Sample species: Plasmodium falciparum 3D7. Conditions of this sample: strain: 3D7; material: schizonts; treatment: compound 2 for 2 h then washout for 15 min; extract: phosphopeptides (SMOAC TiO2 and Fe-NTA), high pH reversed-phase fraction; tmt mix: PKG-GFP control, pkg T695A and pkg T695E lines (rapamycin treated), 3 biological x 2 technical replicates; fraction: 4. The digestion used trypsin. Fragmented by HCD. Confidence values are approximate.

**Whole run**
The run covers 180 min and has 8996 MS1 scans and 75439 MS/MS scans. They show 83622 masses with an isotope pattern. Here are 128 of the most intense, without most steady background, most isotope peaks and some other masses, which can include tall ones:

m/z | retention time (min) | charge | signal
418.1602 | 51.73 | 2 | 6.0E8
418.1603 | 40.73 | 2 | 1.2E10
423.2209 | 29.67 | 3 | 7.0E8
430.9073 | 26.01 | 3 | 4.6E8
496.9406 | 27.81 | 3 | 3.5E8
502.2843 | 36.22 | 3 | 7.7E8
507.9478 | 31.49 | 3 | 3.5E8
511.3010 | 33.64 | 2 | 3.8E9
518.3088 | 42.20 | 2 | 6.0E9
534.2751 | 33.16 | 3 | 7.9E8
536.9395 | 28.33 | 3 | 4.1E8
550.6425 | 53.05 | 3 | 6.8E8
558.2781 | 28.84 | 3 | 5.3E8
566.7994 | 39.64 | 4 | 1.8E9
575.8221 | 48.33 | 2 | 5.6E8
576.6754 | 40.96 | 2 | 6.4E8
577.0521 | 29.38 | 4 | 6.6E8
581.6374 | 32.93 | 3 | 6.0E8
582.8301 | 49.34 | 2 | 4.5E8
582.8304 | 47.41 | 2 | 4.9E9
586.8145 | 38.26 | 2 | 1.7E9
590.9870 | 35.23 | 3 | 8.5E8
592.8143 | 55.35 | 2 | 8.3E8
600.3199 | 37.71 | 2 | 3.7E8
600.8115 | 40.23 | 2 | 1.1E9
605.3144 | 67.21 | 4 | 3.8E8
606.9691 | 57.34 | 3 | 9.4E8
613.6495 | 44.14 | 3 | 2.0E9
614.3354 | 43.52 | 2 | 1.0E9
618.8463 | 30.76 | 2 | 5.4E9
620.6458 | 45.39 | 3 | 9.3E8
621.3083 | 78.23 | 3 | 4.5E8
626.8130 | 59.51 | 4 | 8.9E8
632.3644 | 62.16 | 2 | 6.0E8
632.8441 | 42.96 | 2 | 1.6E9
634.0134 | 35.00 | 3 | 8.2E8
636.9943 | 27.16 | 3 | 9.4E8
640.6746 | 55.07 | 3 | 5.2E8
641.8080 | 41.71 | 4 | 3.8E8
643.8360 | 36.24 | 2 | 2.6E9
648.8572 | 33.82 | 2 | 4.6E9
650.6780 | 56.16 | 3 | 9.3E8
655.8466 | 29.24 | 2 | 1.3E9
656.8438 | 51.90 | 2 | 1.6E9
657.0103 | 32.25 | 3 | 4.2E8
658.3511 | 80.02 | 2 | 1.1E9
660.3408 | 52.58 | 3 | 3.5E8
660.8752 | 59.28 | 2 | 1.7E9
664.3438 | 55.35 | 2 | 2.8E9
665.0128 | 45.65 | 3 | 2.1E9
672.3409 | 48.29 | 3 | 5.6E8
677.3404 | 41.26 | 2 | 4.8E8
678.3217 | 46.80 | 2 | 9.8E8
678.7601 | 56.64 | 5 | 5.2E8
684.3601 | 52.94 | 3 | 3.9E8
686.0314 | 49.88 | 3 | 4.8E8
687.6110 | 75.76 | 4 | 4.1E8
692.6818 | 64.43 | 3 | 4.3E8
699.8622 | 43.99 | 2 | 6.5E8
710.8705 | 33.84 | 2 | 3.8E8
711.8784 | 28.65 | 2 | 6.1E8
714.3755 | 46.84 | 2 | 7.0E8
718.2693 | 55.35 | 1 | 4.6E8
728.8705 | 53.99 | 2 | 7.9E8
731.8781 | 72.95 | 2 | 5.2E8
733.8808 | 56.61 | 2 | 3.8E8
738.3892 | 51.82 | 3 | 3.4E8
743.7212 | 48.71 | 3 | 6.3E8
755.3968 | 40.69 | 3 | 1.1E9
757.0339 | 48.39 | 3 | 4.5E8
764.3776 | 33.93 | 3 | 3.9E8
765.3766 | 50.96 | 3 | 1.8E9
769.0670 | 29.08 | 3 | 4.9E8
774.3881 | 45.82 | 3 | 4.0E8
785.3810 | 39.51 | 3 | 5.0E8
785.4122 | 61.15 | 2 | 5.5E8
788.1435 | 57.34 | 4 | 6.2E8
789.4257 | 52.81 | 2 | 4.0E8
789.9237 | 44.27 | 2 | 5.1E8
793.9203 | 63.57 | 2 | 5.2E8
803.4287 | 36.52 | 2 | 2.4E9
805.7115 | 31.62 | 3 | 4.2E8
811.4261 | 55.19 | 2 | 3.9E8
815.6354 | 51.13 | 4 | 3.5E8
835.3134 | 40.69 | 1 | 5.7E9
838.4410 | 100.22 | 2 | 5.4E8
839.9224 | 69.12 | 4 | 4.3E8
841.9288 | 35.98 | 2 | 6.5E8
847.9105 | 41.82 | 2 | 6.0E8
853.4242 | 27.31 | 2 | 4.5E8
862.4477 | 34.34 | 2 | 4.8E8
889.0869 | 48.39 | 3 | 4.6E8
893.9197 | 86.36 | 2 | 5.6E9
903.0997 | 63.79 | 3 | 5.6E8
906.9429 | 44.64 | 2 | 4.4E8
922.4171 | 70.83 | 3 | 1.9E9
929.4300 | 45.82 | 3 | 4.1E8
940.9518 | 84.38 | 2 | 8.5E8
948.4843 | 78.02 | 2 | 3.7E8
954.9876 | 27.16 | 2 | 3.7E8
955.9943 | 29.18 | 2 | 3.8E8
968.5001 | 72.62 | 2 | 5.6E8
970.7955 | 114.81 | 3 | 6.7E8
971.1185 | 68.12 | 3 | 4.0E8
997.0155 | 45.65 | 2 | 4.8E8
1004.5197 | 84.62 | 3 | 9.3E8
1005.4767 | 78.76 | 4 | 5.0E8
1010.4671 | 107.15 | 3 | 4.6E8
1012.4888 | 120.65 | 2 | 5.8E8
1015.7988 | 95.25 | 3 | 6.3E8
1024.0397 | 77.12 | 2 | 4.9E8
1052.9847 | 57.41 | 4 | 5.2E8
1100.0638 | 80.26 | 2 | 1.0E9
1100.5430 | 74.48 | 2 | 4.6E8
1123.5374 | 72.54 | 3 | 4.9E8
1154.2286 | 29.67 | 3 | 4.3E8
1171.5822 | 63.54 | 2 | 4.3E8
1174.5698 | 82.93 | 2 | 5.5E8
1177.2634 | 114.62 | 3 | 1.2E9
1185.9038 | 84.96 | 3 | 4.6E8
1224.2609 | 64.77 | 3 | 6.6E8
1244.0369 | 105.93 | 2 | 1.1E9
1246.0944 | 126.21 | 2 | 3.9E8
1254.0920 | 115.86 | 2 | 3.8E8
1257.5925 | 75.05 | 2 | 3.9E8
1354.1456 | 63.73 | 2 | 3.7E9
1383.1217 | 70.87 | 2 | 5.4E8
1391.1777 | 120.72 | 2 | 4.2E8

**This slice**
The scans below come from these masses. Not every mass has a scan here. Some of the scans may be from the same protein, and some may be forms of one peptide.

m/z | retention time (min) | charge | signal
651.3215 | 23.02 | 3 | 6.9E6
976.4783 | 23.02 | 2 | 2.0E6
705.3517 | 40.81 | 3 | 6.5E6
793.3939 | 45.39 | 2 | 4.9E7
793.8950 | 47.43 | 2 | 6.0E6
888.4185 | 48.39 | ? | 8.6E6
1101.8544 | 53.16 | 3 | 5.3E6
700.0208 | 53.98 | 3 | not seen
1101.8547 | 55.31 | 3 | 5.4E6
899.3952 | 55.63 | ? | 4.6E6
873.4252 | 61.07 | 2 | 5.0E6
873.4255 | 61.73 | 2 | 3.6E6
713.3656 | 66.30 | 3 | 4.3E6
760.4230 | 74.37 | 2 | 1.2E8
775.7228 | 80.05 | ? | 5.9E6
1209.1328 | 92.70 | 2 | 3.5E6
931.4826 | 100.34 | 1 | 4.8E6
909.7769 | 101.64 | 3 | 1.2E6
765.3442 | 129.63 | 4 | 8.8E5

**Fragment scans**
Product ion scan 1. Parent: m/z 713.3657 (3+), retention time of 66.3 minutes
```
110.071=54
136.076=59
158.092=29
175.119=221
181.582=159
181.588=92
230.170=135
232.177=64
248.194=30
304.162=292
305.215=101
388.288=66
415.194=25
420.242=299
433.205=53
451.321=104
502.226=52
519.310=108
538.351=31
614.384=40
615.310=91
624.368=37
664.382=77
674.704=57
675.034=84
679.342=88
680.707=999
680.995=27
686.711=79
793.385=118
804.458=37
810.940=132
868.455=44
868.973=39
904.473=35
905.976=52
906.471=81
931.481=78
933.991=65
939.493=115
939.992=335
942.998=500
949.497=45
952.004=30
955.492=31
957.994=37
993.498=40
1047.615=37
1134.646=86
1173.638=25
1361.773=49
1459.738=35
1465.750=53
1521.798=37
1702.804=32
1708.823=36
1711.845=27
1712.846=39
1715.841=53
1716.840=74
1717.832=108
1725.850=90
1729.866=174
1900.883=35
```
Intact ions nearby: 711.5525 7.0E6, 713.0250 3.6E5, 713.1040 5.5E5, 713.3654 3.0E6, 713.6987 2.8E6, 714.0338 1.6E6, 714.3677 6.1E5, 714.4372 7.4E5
Assignments: y1-NH3 (158.092) | y1 (175.119) | y2 (304.162) | tag ion (305.215) | y3-H2O (415.194) | b1 (420.242) | y3 (433.205) | y4-H3PO4 (502.226) | b2 (519.310) | y5-H3PO4 (615.310) | y8-H3PO4 2+ (624.368) | b3 (679.342) | precursor-H3PO4 3+ (680.707) | b4 (793.385) | b9-H3PO4 2+ (804.458) | y11-H3PO4 2+ (810.940) | b10-H3PO4 2+ (868.973) | b5 (906.471) | b6 (993.498) | y6-H3PO4 (1047.615) | y7-H3PO4 (1134.646) | y9-H3PO4 (1361.773) | y9 (1459.738) | y10-H3PO4 (1521.798)
Candidate peptides:
- [TMTpro]-DVC[Carbamidomethyl]NLSK[TMTpro]LS[Phospho]EER, probability 0.99
From: Divalent metal transporter 1 (FVRT1, Q8I3M7)

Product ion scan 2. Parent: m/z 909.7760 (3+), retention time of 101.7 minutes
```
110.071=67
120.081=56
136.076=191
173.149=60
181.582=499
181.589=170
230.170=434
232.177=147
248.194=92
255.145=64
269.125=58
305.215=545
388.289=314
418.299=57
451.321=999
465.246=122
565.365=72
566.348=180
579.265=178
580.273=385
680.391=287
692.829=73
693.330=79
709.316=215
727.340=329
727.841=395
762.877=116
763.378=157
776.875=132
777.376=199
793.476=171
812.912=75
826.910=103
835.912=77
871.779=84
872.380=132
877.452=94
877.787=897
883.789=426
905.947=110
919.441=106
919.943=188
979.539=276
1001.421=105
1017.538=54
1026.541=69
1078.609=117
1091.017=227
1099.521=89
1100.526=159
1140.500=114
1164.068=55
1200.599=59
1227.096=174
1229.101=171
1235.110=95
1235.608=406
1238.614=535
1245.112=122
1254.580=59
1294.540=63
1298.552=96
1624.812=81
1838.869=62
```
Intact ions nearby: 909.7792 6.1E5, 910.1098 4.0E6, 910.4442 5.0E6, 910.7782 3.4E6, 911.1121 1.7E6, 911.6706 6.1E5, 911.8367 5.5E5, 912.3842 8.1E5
Assignments: no ion series assigned
Candidate peptides: no confident match

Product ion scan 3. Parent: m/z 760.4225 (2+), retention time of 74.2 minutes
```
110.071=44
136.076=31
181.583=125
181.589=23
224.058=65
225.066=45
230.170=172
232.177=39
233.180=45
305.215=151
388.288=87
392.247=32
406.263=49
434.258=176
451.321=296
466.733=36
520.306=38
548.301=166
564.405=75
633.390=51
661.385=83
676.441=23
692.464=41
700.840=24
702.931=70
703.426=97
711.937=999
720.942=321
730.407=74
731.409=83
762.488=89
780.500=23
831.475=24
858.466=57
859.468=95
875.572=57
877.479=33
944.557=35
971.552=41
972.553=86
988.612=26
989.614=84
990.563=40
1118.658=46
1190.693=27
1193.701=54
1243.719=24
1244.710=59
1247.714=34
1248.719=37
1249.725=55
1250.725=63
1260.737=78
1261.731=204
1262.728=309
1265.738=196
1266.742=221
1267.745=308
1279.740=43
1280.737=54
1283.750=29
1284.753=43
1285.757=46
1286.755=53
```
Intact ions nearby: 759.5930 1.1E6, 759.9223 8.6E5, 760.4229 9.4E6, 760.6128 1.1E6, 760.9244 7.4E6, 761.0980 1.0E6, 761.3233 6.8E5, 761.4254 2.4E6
Assignments: tag ion (305.215) | a1 (406.263) | b1 (434.258) | y1 (451.321) | a2 (520.306) | b2 (548.301) | y2 (564.405) | a3 (633.390) | b3 (661.385) | y3 (692.464) | b4-H3PO4 (730.407) | b5-H3PO4 (858.466) | y4 (859.468) | b6-H3PO4 (971.552) | y5 (972.553) | y6-H3PO4 (988.612)
Candidate peptides:
- [TMTpro]-ENIS[Phospho]QLK[TMTpro], probability 0.99
From: Major facilitator superfamily-related transporter, putative (PF3D7_0914700, Q8I305)

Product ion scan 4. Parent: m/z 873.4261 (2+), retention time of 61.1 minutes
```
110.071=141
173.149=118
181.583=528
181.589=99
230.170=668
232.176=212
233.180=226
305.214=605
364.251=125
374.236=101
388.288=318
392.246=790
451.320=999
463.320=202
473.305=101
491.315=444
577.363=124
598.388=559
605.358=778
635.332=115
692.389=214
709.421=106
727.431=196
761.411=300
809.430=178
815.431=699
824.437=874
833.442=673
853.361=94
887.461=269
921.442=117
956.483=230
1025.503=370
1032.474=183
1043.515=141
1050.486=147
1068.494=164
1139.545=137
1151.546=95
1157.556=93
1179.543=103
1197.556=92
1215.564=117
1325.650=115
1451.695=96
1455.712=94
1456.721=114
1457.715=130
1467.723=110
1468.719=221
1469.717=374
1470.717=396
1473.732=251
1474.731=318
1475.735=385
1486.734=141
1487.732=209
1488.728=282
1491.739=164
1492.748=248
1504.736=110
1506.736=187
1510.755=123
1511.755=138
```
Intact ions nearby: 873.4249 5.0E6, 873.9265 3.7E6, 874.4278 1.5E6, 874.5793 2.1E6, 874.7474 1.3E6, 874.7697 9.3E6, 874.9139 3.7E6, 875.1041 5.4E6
Assignments: tag ion (305.214) | a1 (364.251) | b1 (392.246) | y1 (451.320) | a2 (463.320) | b2-H2O (473.305) | b2 (491.315) | a3 (577.363) | y2 (598.388) | b3 (605.358) | b4 (692.389) | y3-H2O (709.421) | y3 (727.431) | b5-H3PO4 (761.411) | precursor-H3PO4 2+ (824.437) | y4 (887.461) | b6-H3PO4 (921.442) | y5-H3PO4 (956.483) | y6-H3PO4 (1043.515) | b7-H3PO4 (1050.486) | y7-H3PO4 (1157.556) | b8-H3PO4 (1197.556)
Candidate peptides:
- [TMTpro]-SVNSS[Phospho]C[Carbamidomethyl]EFK[TMTpro], probability 0.99
From: Uncharacterized protein (PF3D7_0719000, Q8IBR1)

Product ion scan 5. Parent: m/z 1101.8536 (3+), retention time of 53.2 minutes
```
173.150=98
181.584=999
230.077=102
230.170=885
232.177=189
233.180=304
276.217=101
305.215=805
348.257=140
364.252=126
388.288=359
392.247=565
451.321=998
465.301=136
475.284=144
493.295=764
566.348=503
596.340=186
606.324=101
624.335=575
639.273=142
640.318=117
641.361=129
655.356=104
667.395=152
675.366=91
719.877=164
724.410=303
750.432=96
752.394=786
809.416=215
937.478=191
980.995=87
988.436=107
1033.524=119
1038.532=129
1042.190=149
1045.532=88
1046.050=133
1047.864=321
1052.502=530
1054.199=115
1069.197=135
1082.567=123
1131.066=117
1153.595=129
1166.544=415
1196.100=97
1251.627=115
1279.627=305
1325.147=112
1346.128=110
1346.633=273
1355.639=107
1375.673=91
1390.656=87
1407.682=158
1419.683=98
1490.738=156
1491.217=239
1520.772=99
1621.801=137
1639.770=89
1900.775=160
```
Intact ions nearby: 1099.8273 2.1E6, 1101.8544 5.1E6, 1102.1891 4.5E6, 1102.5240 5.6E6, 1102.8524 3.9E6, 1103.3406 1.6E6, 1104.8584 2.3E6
Assignments: internal-DN (230.077) | tag ion (305.215) | a1 (364.252) | b1 (392.247) | y1 (451.321) | a2 (465.301) | b2-H2O (475.284) | b2 (493.295) | y2 (566.348) | a3 (596.340) | b3-H2O (606.324) | b3 (624.335) | y3 (667.395) | y4-CH4SO (750.432) | b4 (752.394) | b5 (809.416) | b6 (937.478) | b7 (1052.502) | precursor-H3PO4 3+ (1069.197) | b8 (1166.544) | a9 (1251.627) | b9 (1279.627) | b10-NH3 (1390.656) | b10 (1407.682) | b11 (1520.772)
Candidate peptides:
- [TMTpro]-STMQGQDNIQINSERAT[Phospho]GSSM[Oxidation]TDK[TMTpro], probability 0.35
- [TMTpro]-STMQGQDNIQINS[Phospho]ERATGSSM[Oxidation]TDK[TMTpro], probability 0.35
- [TMTpro]-STMQGQDNIQINSERATGS[Phospho]SM[Oxidation]TDK[TMTpro], probability 0.15
- [TMTpro]-STMQGQDNIQINSERATGSS[Phospho]M[Oxidation]TDK[TMTpro], probability 0.10
From: Major facilitator superfamily-related transporter, putative (PF3D7_0914700, Q8I305)

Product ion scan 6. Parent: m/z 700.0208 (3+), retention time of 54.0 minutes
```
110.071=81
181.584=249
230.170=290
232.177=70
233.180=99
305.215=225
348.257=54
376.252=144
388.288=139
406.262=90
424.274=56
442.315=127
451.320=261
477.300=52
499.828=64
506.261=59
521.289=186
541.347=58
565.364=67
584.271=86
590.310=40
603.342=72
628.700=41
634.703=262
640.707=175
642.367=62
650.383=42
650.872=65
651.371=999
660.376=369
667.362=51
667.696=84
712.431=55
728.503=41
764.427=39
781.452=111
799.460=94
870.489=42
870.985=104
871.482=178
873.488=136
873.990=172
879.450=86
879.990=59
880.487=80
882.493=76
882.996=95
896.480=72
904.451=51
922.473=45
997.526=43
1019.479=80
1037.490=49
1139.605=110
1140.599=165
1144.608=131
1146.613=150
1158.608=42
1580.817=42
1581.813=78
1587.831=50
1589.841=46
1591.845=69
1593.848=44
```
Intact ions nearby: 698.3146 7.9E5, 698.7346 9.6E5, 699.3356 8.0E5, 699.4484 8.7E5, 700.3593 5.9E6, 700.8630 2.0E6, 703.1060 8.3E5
Assignments: tag ion (305.215) | a1 (348.257) | b1 (376.252) | y2 2+ (442.315) | y1 (451.320) | b2 (477.300) | y3 2+ (499.828) | y4-H3PO4 2+ (541.347) | b4-H3PO4 (603.342) | y6-H3PO4 2+ (650.383) | precursor-H3PO4 3+ (667.362) | precursor-H3PO4 3+ isotope (667.696)
Candidate peptides:
- [TMTpro]-ATGS[Phospho]SMT[Phospho]DK[TMTpro]K[TMTpro], probability 0.75
- [TMTpro]-ATGS[Phospho]S[Phospho]MTDK[TMTpro]K[TMTpro], probability 0.10
- something unlisted, probability 0.15
From: Major facilitator superfamily-related transporter, putative (PF3D7_0914700, Q8I305)

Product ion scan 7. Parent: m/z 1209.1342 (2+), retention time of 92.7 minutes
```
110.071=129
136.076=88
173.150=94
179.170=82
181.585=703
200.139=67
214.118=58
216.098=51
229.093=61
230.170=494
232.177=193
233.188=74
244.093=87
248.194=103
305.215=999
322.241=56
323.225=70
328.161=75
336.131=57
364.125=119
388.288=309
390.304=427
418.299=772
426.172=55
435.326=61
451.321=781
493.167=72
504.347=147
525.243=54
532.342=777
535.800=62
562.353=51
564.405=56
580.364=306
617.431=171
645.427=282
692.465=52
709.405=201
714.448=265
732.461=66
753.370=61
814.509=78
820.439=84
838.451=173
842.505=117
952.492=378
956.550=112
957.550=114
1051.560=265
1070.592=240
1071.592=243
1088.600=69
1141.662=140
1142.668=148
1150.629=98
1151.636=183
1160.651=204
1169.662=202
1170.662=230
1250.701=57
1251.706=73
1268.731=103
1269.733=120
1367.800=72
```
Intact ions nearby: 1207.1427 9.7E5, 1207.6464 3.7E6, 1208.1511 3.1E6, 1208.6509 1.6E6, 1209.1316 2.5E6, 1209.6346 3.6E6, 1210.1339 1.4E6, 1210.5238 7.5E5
Assignments: internal-NV (214.118) | internal-NE-CO (216.098) | internal-NN (229.093) | internal-NE (244.093) | tag ion (305.215) | internal-NNV (328.161) | a1 (390.304) | b1 (418.299) | y1 (451.321) | a2 (504.347) | b2 (532.342) | y2-H2O (562.353) | y2 (580.364) | a3 (617.431) | b3 (645.427) | y3 (709.405) | b4-H3PO4 (714.448) | y4-H2O (820.439) | y4 (838.451) | b5-H3PO4 (842.505) | y5 (952.492) | b6-H3PO4 (956.550) | b6-H3PO4 isotope (957.550) | y6 (1051.560) | b7-H3PO4 (1070.592) | b7-H3PO4 isotope (1071.592) | y7 (1150.629) | b8-H3PO4 (1169.662) | b8-H3PO4 isotope (1170.662) | b9-H3PO4 (1268.731) | b9-H3PO4 isotope (1269.733) | b10-H3PO4 (1367.800)
Candidate peptides:
- [TMTpro]-LNIS[Phospho]QNNVVVNEEEK[TMTpro], probability 0.99
From: Uncharacterized protein (PF3D7_0719000, Q8IBR1)

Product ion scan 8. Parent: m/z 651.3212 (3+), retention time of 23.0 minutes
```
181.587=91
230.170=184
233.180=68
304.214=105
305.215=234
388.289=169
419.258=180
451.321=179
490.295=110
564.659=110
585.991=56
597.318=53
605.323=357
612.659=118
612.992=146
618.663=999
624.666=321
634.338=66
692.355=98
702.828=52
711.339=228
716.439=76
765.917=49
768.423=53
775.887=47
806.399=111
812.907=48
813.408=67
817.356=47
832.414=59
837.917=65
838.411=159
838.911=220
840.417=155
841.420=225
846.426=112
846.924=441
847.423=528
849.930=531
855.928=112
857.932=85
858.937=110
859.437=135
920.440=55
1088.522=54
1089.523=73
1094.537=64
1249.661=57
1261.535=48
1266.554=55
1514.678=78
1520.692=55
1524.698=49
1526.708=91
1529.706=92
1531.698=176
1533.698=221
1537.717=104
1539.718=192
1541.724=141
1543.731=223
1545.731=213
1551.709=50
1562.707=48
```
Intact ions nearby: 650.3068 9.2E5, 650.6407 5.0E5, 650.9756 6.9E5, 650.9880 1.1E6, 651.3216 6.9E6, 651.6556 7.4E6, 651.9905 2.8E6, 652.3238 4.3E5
Assignments: y2 2+ (304.214) | tag ion (305.215) | b1 (419.258) | y1 (451.321) | b2 (490.295) | b3 (605.323) | precursor-H3PO4 3+ (618.663) | b4 (692.355) | b5 (806.399) | b6 (920.440) | y9-H3PO4 (1249.661) | y11 (1533.698)
Candidate peptides:
- [TMTpro]-NADSNNSNGS[Phospho]RK[TMTpro], probability 0.90
- [TMTpro]-NADSNNS[Phospho]NGSRK[TMTpro], probability 0.10
From: Uncharacterized protein (PF3D7_0719000, Q8IBR1)

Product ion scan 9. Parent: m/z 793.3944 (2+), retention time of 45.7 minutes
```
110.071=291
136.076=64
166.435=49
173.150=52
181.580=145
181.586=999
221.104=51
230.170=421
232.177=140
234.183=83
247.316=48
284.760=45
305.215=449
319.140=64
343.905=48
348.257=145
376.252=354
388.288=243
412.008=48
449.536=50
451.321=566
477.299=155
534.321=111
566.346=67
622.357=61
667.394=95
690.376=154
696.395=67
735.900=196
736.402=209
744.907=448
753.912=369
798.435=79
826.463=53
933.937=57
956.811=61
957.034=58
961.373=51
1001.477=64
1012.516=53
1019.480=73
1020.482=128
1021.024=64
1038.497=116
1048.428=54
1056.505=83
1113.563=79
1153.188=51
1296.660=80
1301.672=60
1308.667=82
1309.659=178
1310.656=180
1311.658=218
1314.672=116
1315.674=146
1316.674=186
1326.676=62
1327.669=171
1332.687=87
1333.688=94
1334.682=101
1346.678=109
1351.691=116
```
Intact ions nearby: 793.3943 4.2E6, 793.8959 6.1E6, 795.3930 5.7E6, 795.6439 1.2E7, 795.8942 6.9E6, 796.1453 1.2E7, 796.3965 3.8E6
Assignments: tag ion (305.215) | a1 (348.257) | b1 (376.252) | y1 (451.321) | b2 (477.299) | b3 (534.321) | y2 (566.346) | y3 (667.394) | b5-H3PO4 (690.376) | y4 (798.435)
Candidate peptides:
- [TMTpro]-ATGSS[Phospho]MTDK[TMTpro], probability 0.50
- [TMTpro]-ATGS[Phospho]SMTDK[TMTpro], probability 0.45
From: Major facilitator superfamily-related transporter, putative (PF3D7_0914700, Q8I305)

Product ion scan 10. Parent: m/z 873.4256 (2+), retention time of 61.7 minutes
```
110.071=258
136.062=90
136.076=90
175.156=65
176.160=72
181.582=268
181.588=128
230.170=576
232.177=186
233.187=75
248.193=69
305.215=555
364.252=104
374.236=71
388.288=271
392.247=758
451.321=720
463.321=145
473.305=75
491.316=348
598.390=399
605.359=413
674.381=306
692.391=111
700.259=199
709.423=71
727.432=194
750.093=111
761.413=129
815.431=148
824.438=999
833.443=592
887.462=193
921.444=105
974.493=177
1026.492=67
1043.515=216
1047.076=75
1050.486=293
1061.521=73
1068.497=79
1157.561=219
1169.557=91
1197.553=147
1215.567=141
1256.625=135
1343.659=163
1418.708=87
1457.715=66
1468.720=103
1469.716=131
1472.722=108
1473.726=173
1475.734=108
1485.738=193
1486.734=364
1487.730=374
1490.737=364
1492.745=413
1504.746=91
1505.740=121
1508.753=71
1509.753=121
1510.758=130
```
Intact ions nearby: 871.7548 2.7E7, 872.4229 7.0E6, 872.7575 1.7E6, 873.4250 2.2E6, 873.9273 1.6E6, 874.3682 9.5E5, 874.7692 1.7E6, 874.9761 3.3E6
The same precursor as scan 4. Recurring here: that scan's b1, b2, b3, b4, y1, y2, y3 and y4.
Assignments: tag ion (305.215) | a1 (364.252) | b1 (392.247) | y1 (451.321) | a2 (463.321) | b2-H2O (473.305) | b2 (491.316) | y2 (598.390) | b3 (605.359) | b4-H2O (674.381) | b4 (692.391) | y3-H2O (709.423) | y3 (727.432) | b5-H3PO4 (761.413) | precursor-H3PO4 2+ (824.438) | y4 (887.462) | b6-H3PO4 (921.444) | y6-H3PO4 (1043.515) | b7-H3PO4 (1050.486) | y7-H3PO4 (1157.561) | b8-H3PO4 (1197.553) | y8-H3PO4 (1256.625)
Candidate peptides:
- [TMTpro]-SVNSS[Phospho]C[Carbamidomethyl]EFK[TMTpro], probability 0.60
- [TMTpro]-SVNS[Phospho]SC[Carbamidomethyl]EFK[TMTpro], probability 0.35
From: Uncharacterized protein (PF3D7_0719000, Q8IBR1)

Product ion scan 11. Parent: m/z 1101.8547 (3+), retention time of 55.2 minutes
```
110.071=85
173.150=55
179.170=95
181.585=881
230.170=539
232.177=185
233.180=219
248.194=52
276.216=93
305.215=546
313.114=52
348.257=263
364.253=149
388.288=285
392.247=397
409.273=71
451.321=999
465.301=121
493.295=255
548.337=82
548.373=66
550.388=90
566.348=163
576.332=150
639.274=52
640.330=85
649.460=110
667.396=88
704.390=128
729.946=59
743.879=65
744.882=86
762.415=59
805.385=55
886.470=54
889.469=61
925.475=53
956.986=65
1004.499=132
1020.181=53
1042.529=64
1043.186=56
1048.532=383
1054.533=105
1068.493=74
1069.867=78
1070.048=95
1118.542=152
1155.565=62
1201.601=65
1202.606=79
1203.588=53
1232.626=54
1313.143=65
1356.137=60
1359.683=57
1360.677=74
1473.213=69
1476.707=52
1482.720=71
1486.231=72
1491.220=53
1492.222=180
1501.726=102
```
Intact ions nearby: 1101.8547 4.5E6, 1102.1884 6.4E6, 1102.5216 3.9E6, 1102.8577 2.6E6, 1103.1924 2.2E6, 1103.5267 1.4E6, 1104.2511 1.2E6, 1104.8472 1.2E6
Assignments: tag ion (305.215) | a1 (364.253) | b1 (392.247) | y1 (451.321) | a2 (465.301) | b2 (493.295) | y2-H2O (548.337) | y2 (566.348) | b3-CH4SO (576.332) | b3 (640.330) | y3 (667.396) | b4-CH4SO (704.390) | y11 2+ (743.879) | b6-CH4SO (889.469) | b7-CH4SO (1004.499) | b7 (1068.493) | y17 2+ (1118.542) | y9 (1201.601) | y9 isotope (1202.606) | b10-CH4SO (1359.683) | b10-CH4SO isotope (1360.677)
Candidate peptides:
- [TMTpro]-STM[Oxidation]QGQDNIQINS[Phospho]ERATGSSMTDK[TMTpro], probability 0.75
- [TMTpro]-STM[Oxidation]QGQDNIQINSERATGS[Phospho]SMTDK[TMTpro], probability 0.05
- [TMTpro]-STM[Oxidation]QGQDNIQINSERATGSS[Phospho]MTDK[TMTpro], probability 0.05
- something unlisted, probability 0.15
From: Major facilitator superfamily-related transporter, putative (PF3D7_0914700, Q8I305)

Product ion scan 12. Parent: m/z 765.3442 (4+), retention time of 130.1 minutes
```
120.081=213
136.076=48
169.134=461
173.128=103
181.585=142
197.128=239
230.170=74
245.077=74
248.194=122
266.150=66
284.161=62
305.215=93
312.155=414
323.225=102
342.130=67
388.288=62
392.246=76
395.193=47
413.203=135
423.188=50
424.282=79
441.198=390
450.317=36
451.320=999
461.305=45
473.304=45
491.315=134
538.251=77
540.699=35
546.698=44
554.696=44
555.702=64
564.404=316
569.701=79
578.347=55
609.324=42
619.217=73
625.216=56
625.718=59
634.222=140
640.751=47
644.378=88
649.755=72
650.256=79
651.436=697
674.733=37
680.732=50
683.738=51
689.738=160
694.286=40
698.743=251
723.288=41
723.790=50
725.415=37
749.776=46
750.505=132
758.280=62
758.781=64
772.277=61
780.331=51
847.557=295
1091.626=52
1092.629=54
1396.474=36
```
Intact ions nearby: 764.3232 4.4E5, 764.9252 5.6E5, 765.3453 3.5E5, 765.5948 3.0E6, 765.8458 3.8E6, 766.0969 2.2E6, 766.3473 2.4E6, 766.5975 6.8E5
Assignments: no ion series assigned
Candidate peptides: no confident match

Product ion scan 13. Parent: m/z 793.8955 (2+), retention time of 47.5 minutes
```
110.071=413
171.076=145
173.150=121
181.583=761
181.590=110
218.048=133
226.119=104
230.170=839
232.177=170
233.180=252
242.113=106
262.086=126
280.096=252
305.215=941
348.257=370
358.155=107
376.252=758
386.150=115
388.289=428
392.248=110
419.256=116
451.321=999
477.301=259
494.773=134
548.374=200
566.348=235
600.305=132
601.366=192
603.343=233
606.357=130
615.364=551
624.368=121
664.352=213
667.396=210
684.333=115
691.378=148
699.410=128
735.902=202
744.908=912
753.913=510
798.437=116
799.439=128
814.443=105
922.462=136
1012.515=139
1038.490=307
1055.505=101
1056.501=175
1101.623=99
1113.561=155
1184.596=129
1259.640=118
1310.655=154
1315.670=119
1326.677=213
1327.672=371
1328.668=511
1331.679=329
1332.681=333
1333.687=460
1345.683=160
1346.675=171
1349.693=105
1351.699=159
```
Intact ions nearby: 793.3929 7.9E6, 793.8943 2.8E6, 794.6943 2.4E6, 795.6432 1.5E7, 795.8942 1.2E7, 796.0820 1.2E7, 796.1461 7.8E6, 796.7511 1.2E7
Assignments: tag ion (305.215) | a1 (348.257) | b1 (376.252) | y1 (451.321) | b2 (477.301) | y2 (566.348) | b4-H3PO4 (603.343) | y3 (667.396) | y4 (798.437) | y4 isotope (799.439) | b7-H3PO4 (922.462)
Candidate peptides:
- [TMTpro]-ATGS[Phospho]SMTDK[TMTpro] as its M+1 isotope, probability 0.70
- [TMTpro]-ATGSS[Phospho]MTDK[TMTpro] as its M+1 isotope, probability 0.25
From: Major facilitator superfamily-related transporter, putative (PF3D7_0914700, Q8I305)

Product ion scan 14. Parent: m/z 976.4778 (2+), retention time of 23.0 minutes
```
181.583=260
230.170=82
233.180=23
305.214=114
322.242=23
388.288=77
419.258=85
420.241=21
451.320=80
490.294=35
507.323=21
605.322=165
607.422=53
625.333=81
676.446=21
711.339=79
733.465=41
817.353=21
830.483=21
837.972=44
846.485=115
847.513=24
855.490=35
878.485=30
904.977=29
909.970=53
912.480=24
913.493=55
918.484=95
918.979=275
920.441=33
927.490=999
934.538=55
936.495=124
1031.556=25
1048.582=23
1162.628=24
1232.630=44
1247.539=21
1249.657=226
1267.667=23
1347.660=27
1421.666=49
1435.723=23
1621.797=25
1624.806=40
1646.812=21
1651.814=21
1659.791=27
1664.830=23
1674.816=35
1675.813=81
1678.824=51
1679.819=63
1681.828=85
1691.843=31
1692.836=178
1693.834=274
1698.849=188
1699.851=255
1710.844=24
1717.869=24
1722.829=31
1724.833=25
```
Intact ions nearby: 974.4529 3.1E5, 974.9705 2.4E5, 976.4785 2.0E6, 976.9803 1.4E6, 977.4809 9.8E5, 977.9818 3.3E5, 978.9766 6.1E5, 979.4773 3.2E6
The same neutral mass as scan 8, at another charge and at about the same time. The peaks in common include that scan's b1, b2, b3, b6 and y1.
Assignments: tag ion (305.214) | b1 (419.258) | y1 (451.320) | b2 (490.294) | b3 (605.322) | y2 (607.422) | y9-H3PO4 2+ (625.333) | y3-H3PO4 (676.446) | y4-H3PO4 (733.465) | y5-H3PO4 (847.513) | b6 (920.441) | precursor-H3PO4 2+ (927.490) | y6-H3PO4 (934.538) | y7-H3PO4 (1048.582) | y8-H3PO4 (1162.628) | y9-H3PO4 (1249.657) | y11-H3PO4 (1435.723)
Candidate peptides:
- [TMTpro]-NADSNNSNGS[Phospho]RK[TMTpro], probability 0.99
From: Uncharacterized protein (PF3D7_0719000, Q8IBR1)

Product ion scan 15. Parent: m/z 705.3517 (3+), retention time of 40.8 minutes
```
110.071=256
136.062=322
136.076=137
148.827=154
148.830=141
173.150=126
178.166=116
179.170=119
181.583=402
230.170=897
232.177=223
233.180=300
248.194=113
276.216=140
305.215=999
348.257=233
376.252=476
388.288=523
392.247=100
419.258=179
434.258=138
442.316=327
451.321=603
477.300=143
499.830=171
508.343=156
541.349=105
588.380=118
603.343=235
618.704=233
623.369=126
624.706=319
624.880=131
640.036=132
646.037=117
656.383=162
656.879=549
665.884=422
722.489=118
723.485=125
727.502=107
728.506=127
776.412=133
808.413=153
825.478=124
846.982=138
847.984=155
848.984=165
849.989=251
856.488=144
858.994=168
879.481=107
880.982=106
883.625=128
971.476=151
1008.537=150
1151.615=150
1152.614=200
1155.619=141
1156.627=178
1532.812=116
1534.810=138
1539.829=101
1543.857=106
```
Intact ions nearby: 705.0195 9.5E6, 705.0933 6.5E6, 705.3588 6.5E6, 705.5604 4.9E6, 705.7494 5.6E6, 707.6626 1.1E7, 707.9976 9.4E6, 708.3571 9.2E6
Assignments: tag ion (305.215) | a1 (348.257) | b1 (376.252) | y2 2+ (442.316) | y1 (451.321) | b2 (477.300) | y3 2+ (499.830) | y4-H3PO4 2+ (541.349) | b4-H3PO4 (603.343) | y2 (883.625)
Candidate peptides:
- [TMTpro]-ATGS[Phospho]SM[Oxidation]T[Phospho]DK[TMTpro]K[TMTpro], probability 0.65
- [TMTpro]-ATGSS[Phospho]M[Oxidation]T[Phospho]DK[TMTpro]K[TMTpro], probability 0.25
- [TMTpro]-ATGS[Phospho]S[Phospho]M[Oxidation]TDK[TMTpro]K[TMTpro], probability 0.05
From: Major facilitator superfamily-related transporter, putative (PF3D7_0914700, Q8I305)

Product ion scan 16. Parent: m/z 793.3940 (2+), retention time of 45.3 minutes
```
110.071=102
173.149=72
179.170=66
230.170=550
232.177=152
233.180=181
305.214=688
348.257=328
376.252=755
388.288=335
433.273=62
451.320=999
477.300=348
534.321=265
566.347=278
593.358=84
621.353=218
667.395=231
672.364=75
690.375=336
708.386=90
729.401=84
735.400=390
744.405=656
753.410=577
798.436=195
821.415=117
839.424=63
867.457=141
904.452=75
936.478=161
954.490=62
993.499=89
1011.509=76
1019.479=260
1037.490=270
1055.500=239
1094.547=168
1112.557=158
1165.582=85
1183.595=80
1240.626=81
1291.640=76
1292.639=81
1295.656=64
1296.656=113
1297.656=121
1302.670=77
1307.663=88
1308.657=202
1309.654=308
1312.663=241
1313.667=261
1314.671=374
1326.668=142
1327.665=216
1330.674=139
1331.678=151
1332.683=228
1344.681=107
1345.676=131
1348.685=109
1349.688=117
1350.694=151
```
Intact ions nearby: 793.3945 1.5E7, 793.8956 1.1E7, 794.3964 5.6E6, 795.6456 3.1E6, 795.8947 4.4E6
Assignments: tag ion (305.214) | a1 (348.257) | b1 (376.252) | y1 (451.320) | b2 (477.300) | b3 (534.321) | y2 (566.347) | a4 (593.358) | b4 (621.353) | y3 (667.395) | b5-H3PO4 (690.375) | precursor-H3PO4 2+ (744.405) | y4 (798.436) | b6-H3PO4 (821.415) | y5-H3PO4 (867.457) | y6-H3PO4 (954.490) | y7-H3PO4 (1011.509) | b8-H3PO4 (1037.490) | y8-H3PO4 (1112.557)
Candidate peptides:
- [TMTpro]-ATGSS[Phospho]MTDK[TMTpro], probability 0.90
- [TMTpro]-ATGSSMT[Phospho]DK[TMTpro], probability 0.10
From: Major facilitator superfamily-related transporter, putative (PF3D7_0914700, Q8I305)

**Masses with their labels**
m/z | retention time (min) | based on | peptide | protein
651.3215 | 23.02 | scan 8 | [TMTpro]-NADSNNSNGS[Phospho]RK[TMTpro] (site uncertain) | Uncharacterized protein (Q8IBR1)
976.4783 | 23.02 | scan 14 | [TMTpro]-NADSNNSNGS[Phospho]RK[TMTpro] | Uncharacterized protein (Q8IBR1)
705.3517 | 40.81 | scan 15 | [TMTpro]-ATGS[Phospho]SM[Oxidation]T[Phospho]DK[TMTpro]K[TMTpro] (site uncertain) | Major facilitator superfamily-related transporter, putative (Q8I305)
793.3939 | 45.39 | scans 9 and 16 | [TMTpro]-ATGSS[Phospho]MTDK[TMTpro] (site uncertain) | Major facilitator superfamily-related transporter, putative (Q8I305)
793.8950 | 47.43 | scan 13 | [TMTpro]-ATGS[Phospho]SMTDK[TMTpro] as its M+1 isotope (site uncertain) | Major facilitator superfamily-related transporter, putative (Q8I305)
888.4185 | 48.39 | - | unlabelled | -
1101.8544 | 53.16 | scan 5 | [TMTpro]-STMQGQDNIQINSERAT[Phospho]GSSM[Oxidation]TDK[TMTpro] (site uncertain) | Major facilitator superfamily-related transporter, putative (Q8I305)
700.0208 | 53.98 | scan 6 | [TMTpro]-ATGS[Phospho]SMT[Phospho]DK[TMTpro]K[TMTpro] (site uncertain) | Major facilitator superfamily-related transporter, putative (Q8I305)
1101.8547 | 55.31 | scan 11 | [TMTpro]-STM[Oxidation]QGQDNIQINS[Phospho]ERATGSSMTDK[TMTpro] (site uncertain) | Major facilitator superfamily-related transporter, putative (Q8I305)
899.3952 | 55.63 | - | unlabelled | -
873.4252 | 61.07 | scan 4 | [TMTpro]-SVNSS[Phospho]C[Carbamidomethyl]EFK[TMTpro] | Uncharacterized protein (Q8IBR1)
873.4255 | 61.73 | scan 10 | [TMTpro]-SVNSS[Phospho]C[Carbamidomethyl]EFK[TMTpro] (site uncertain) | Uncharacterized protein (Q8IBR1)
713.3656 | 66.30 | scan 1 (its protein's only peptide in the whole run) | [TMTpro]-DVC[Carbamidomethyl]NLSK[TMTpro]LS[Phospho]EER | FVRT1 (rests on one peptide)
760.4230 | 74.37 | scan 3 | [TMTpro]-ENIS[Phospho]QLK[TMTpro] | Major facilitator superfamily-related transporter, putative (Q8I305)
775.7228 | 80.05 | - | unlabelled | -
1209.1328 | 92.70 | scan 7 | [TMTpro]-LNIS[Phospho]QNNVVVNEEEK[TMTpro] | Uncharacterized protein (Q8IBR1)
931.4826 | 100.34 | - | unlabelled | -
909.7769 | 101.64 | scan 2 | unlabelled | -
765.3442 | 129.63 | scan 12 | unlabelled | -

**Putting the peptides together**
- Scans 3, 5, 6, 9, 11, 13, 15 and 16: 4 peptides of Major facilitator superfamily-related transporter, putative (PF3D7_0914700, Q8I305). These scans cover residues 8-14 and 243-267 of its 516 residues.
- Scans 4, 7, 8, 10 and 14: 3 peptides of Uncharacterized protein (PF3D7_0719000, Q8IBR1). These scans cover residues 8-16, 102-116 and 137-148 of its 153 residues.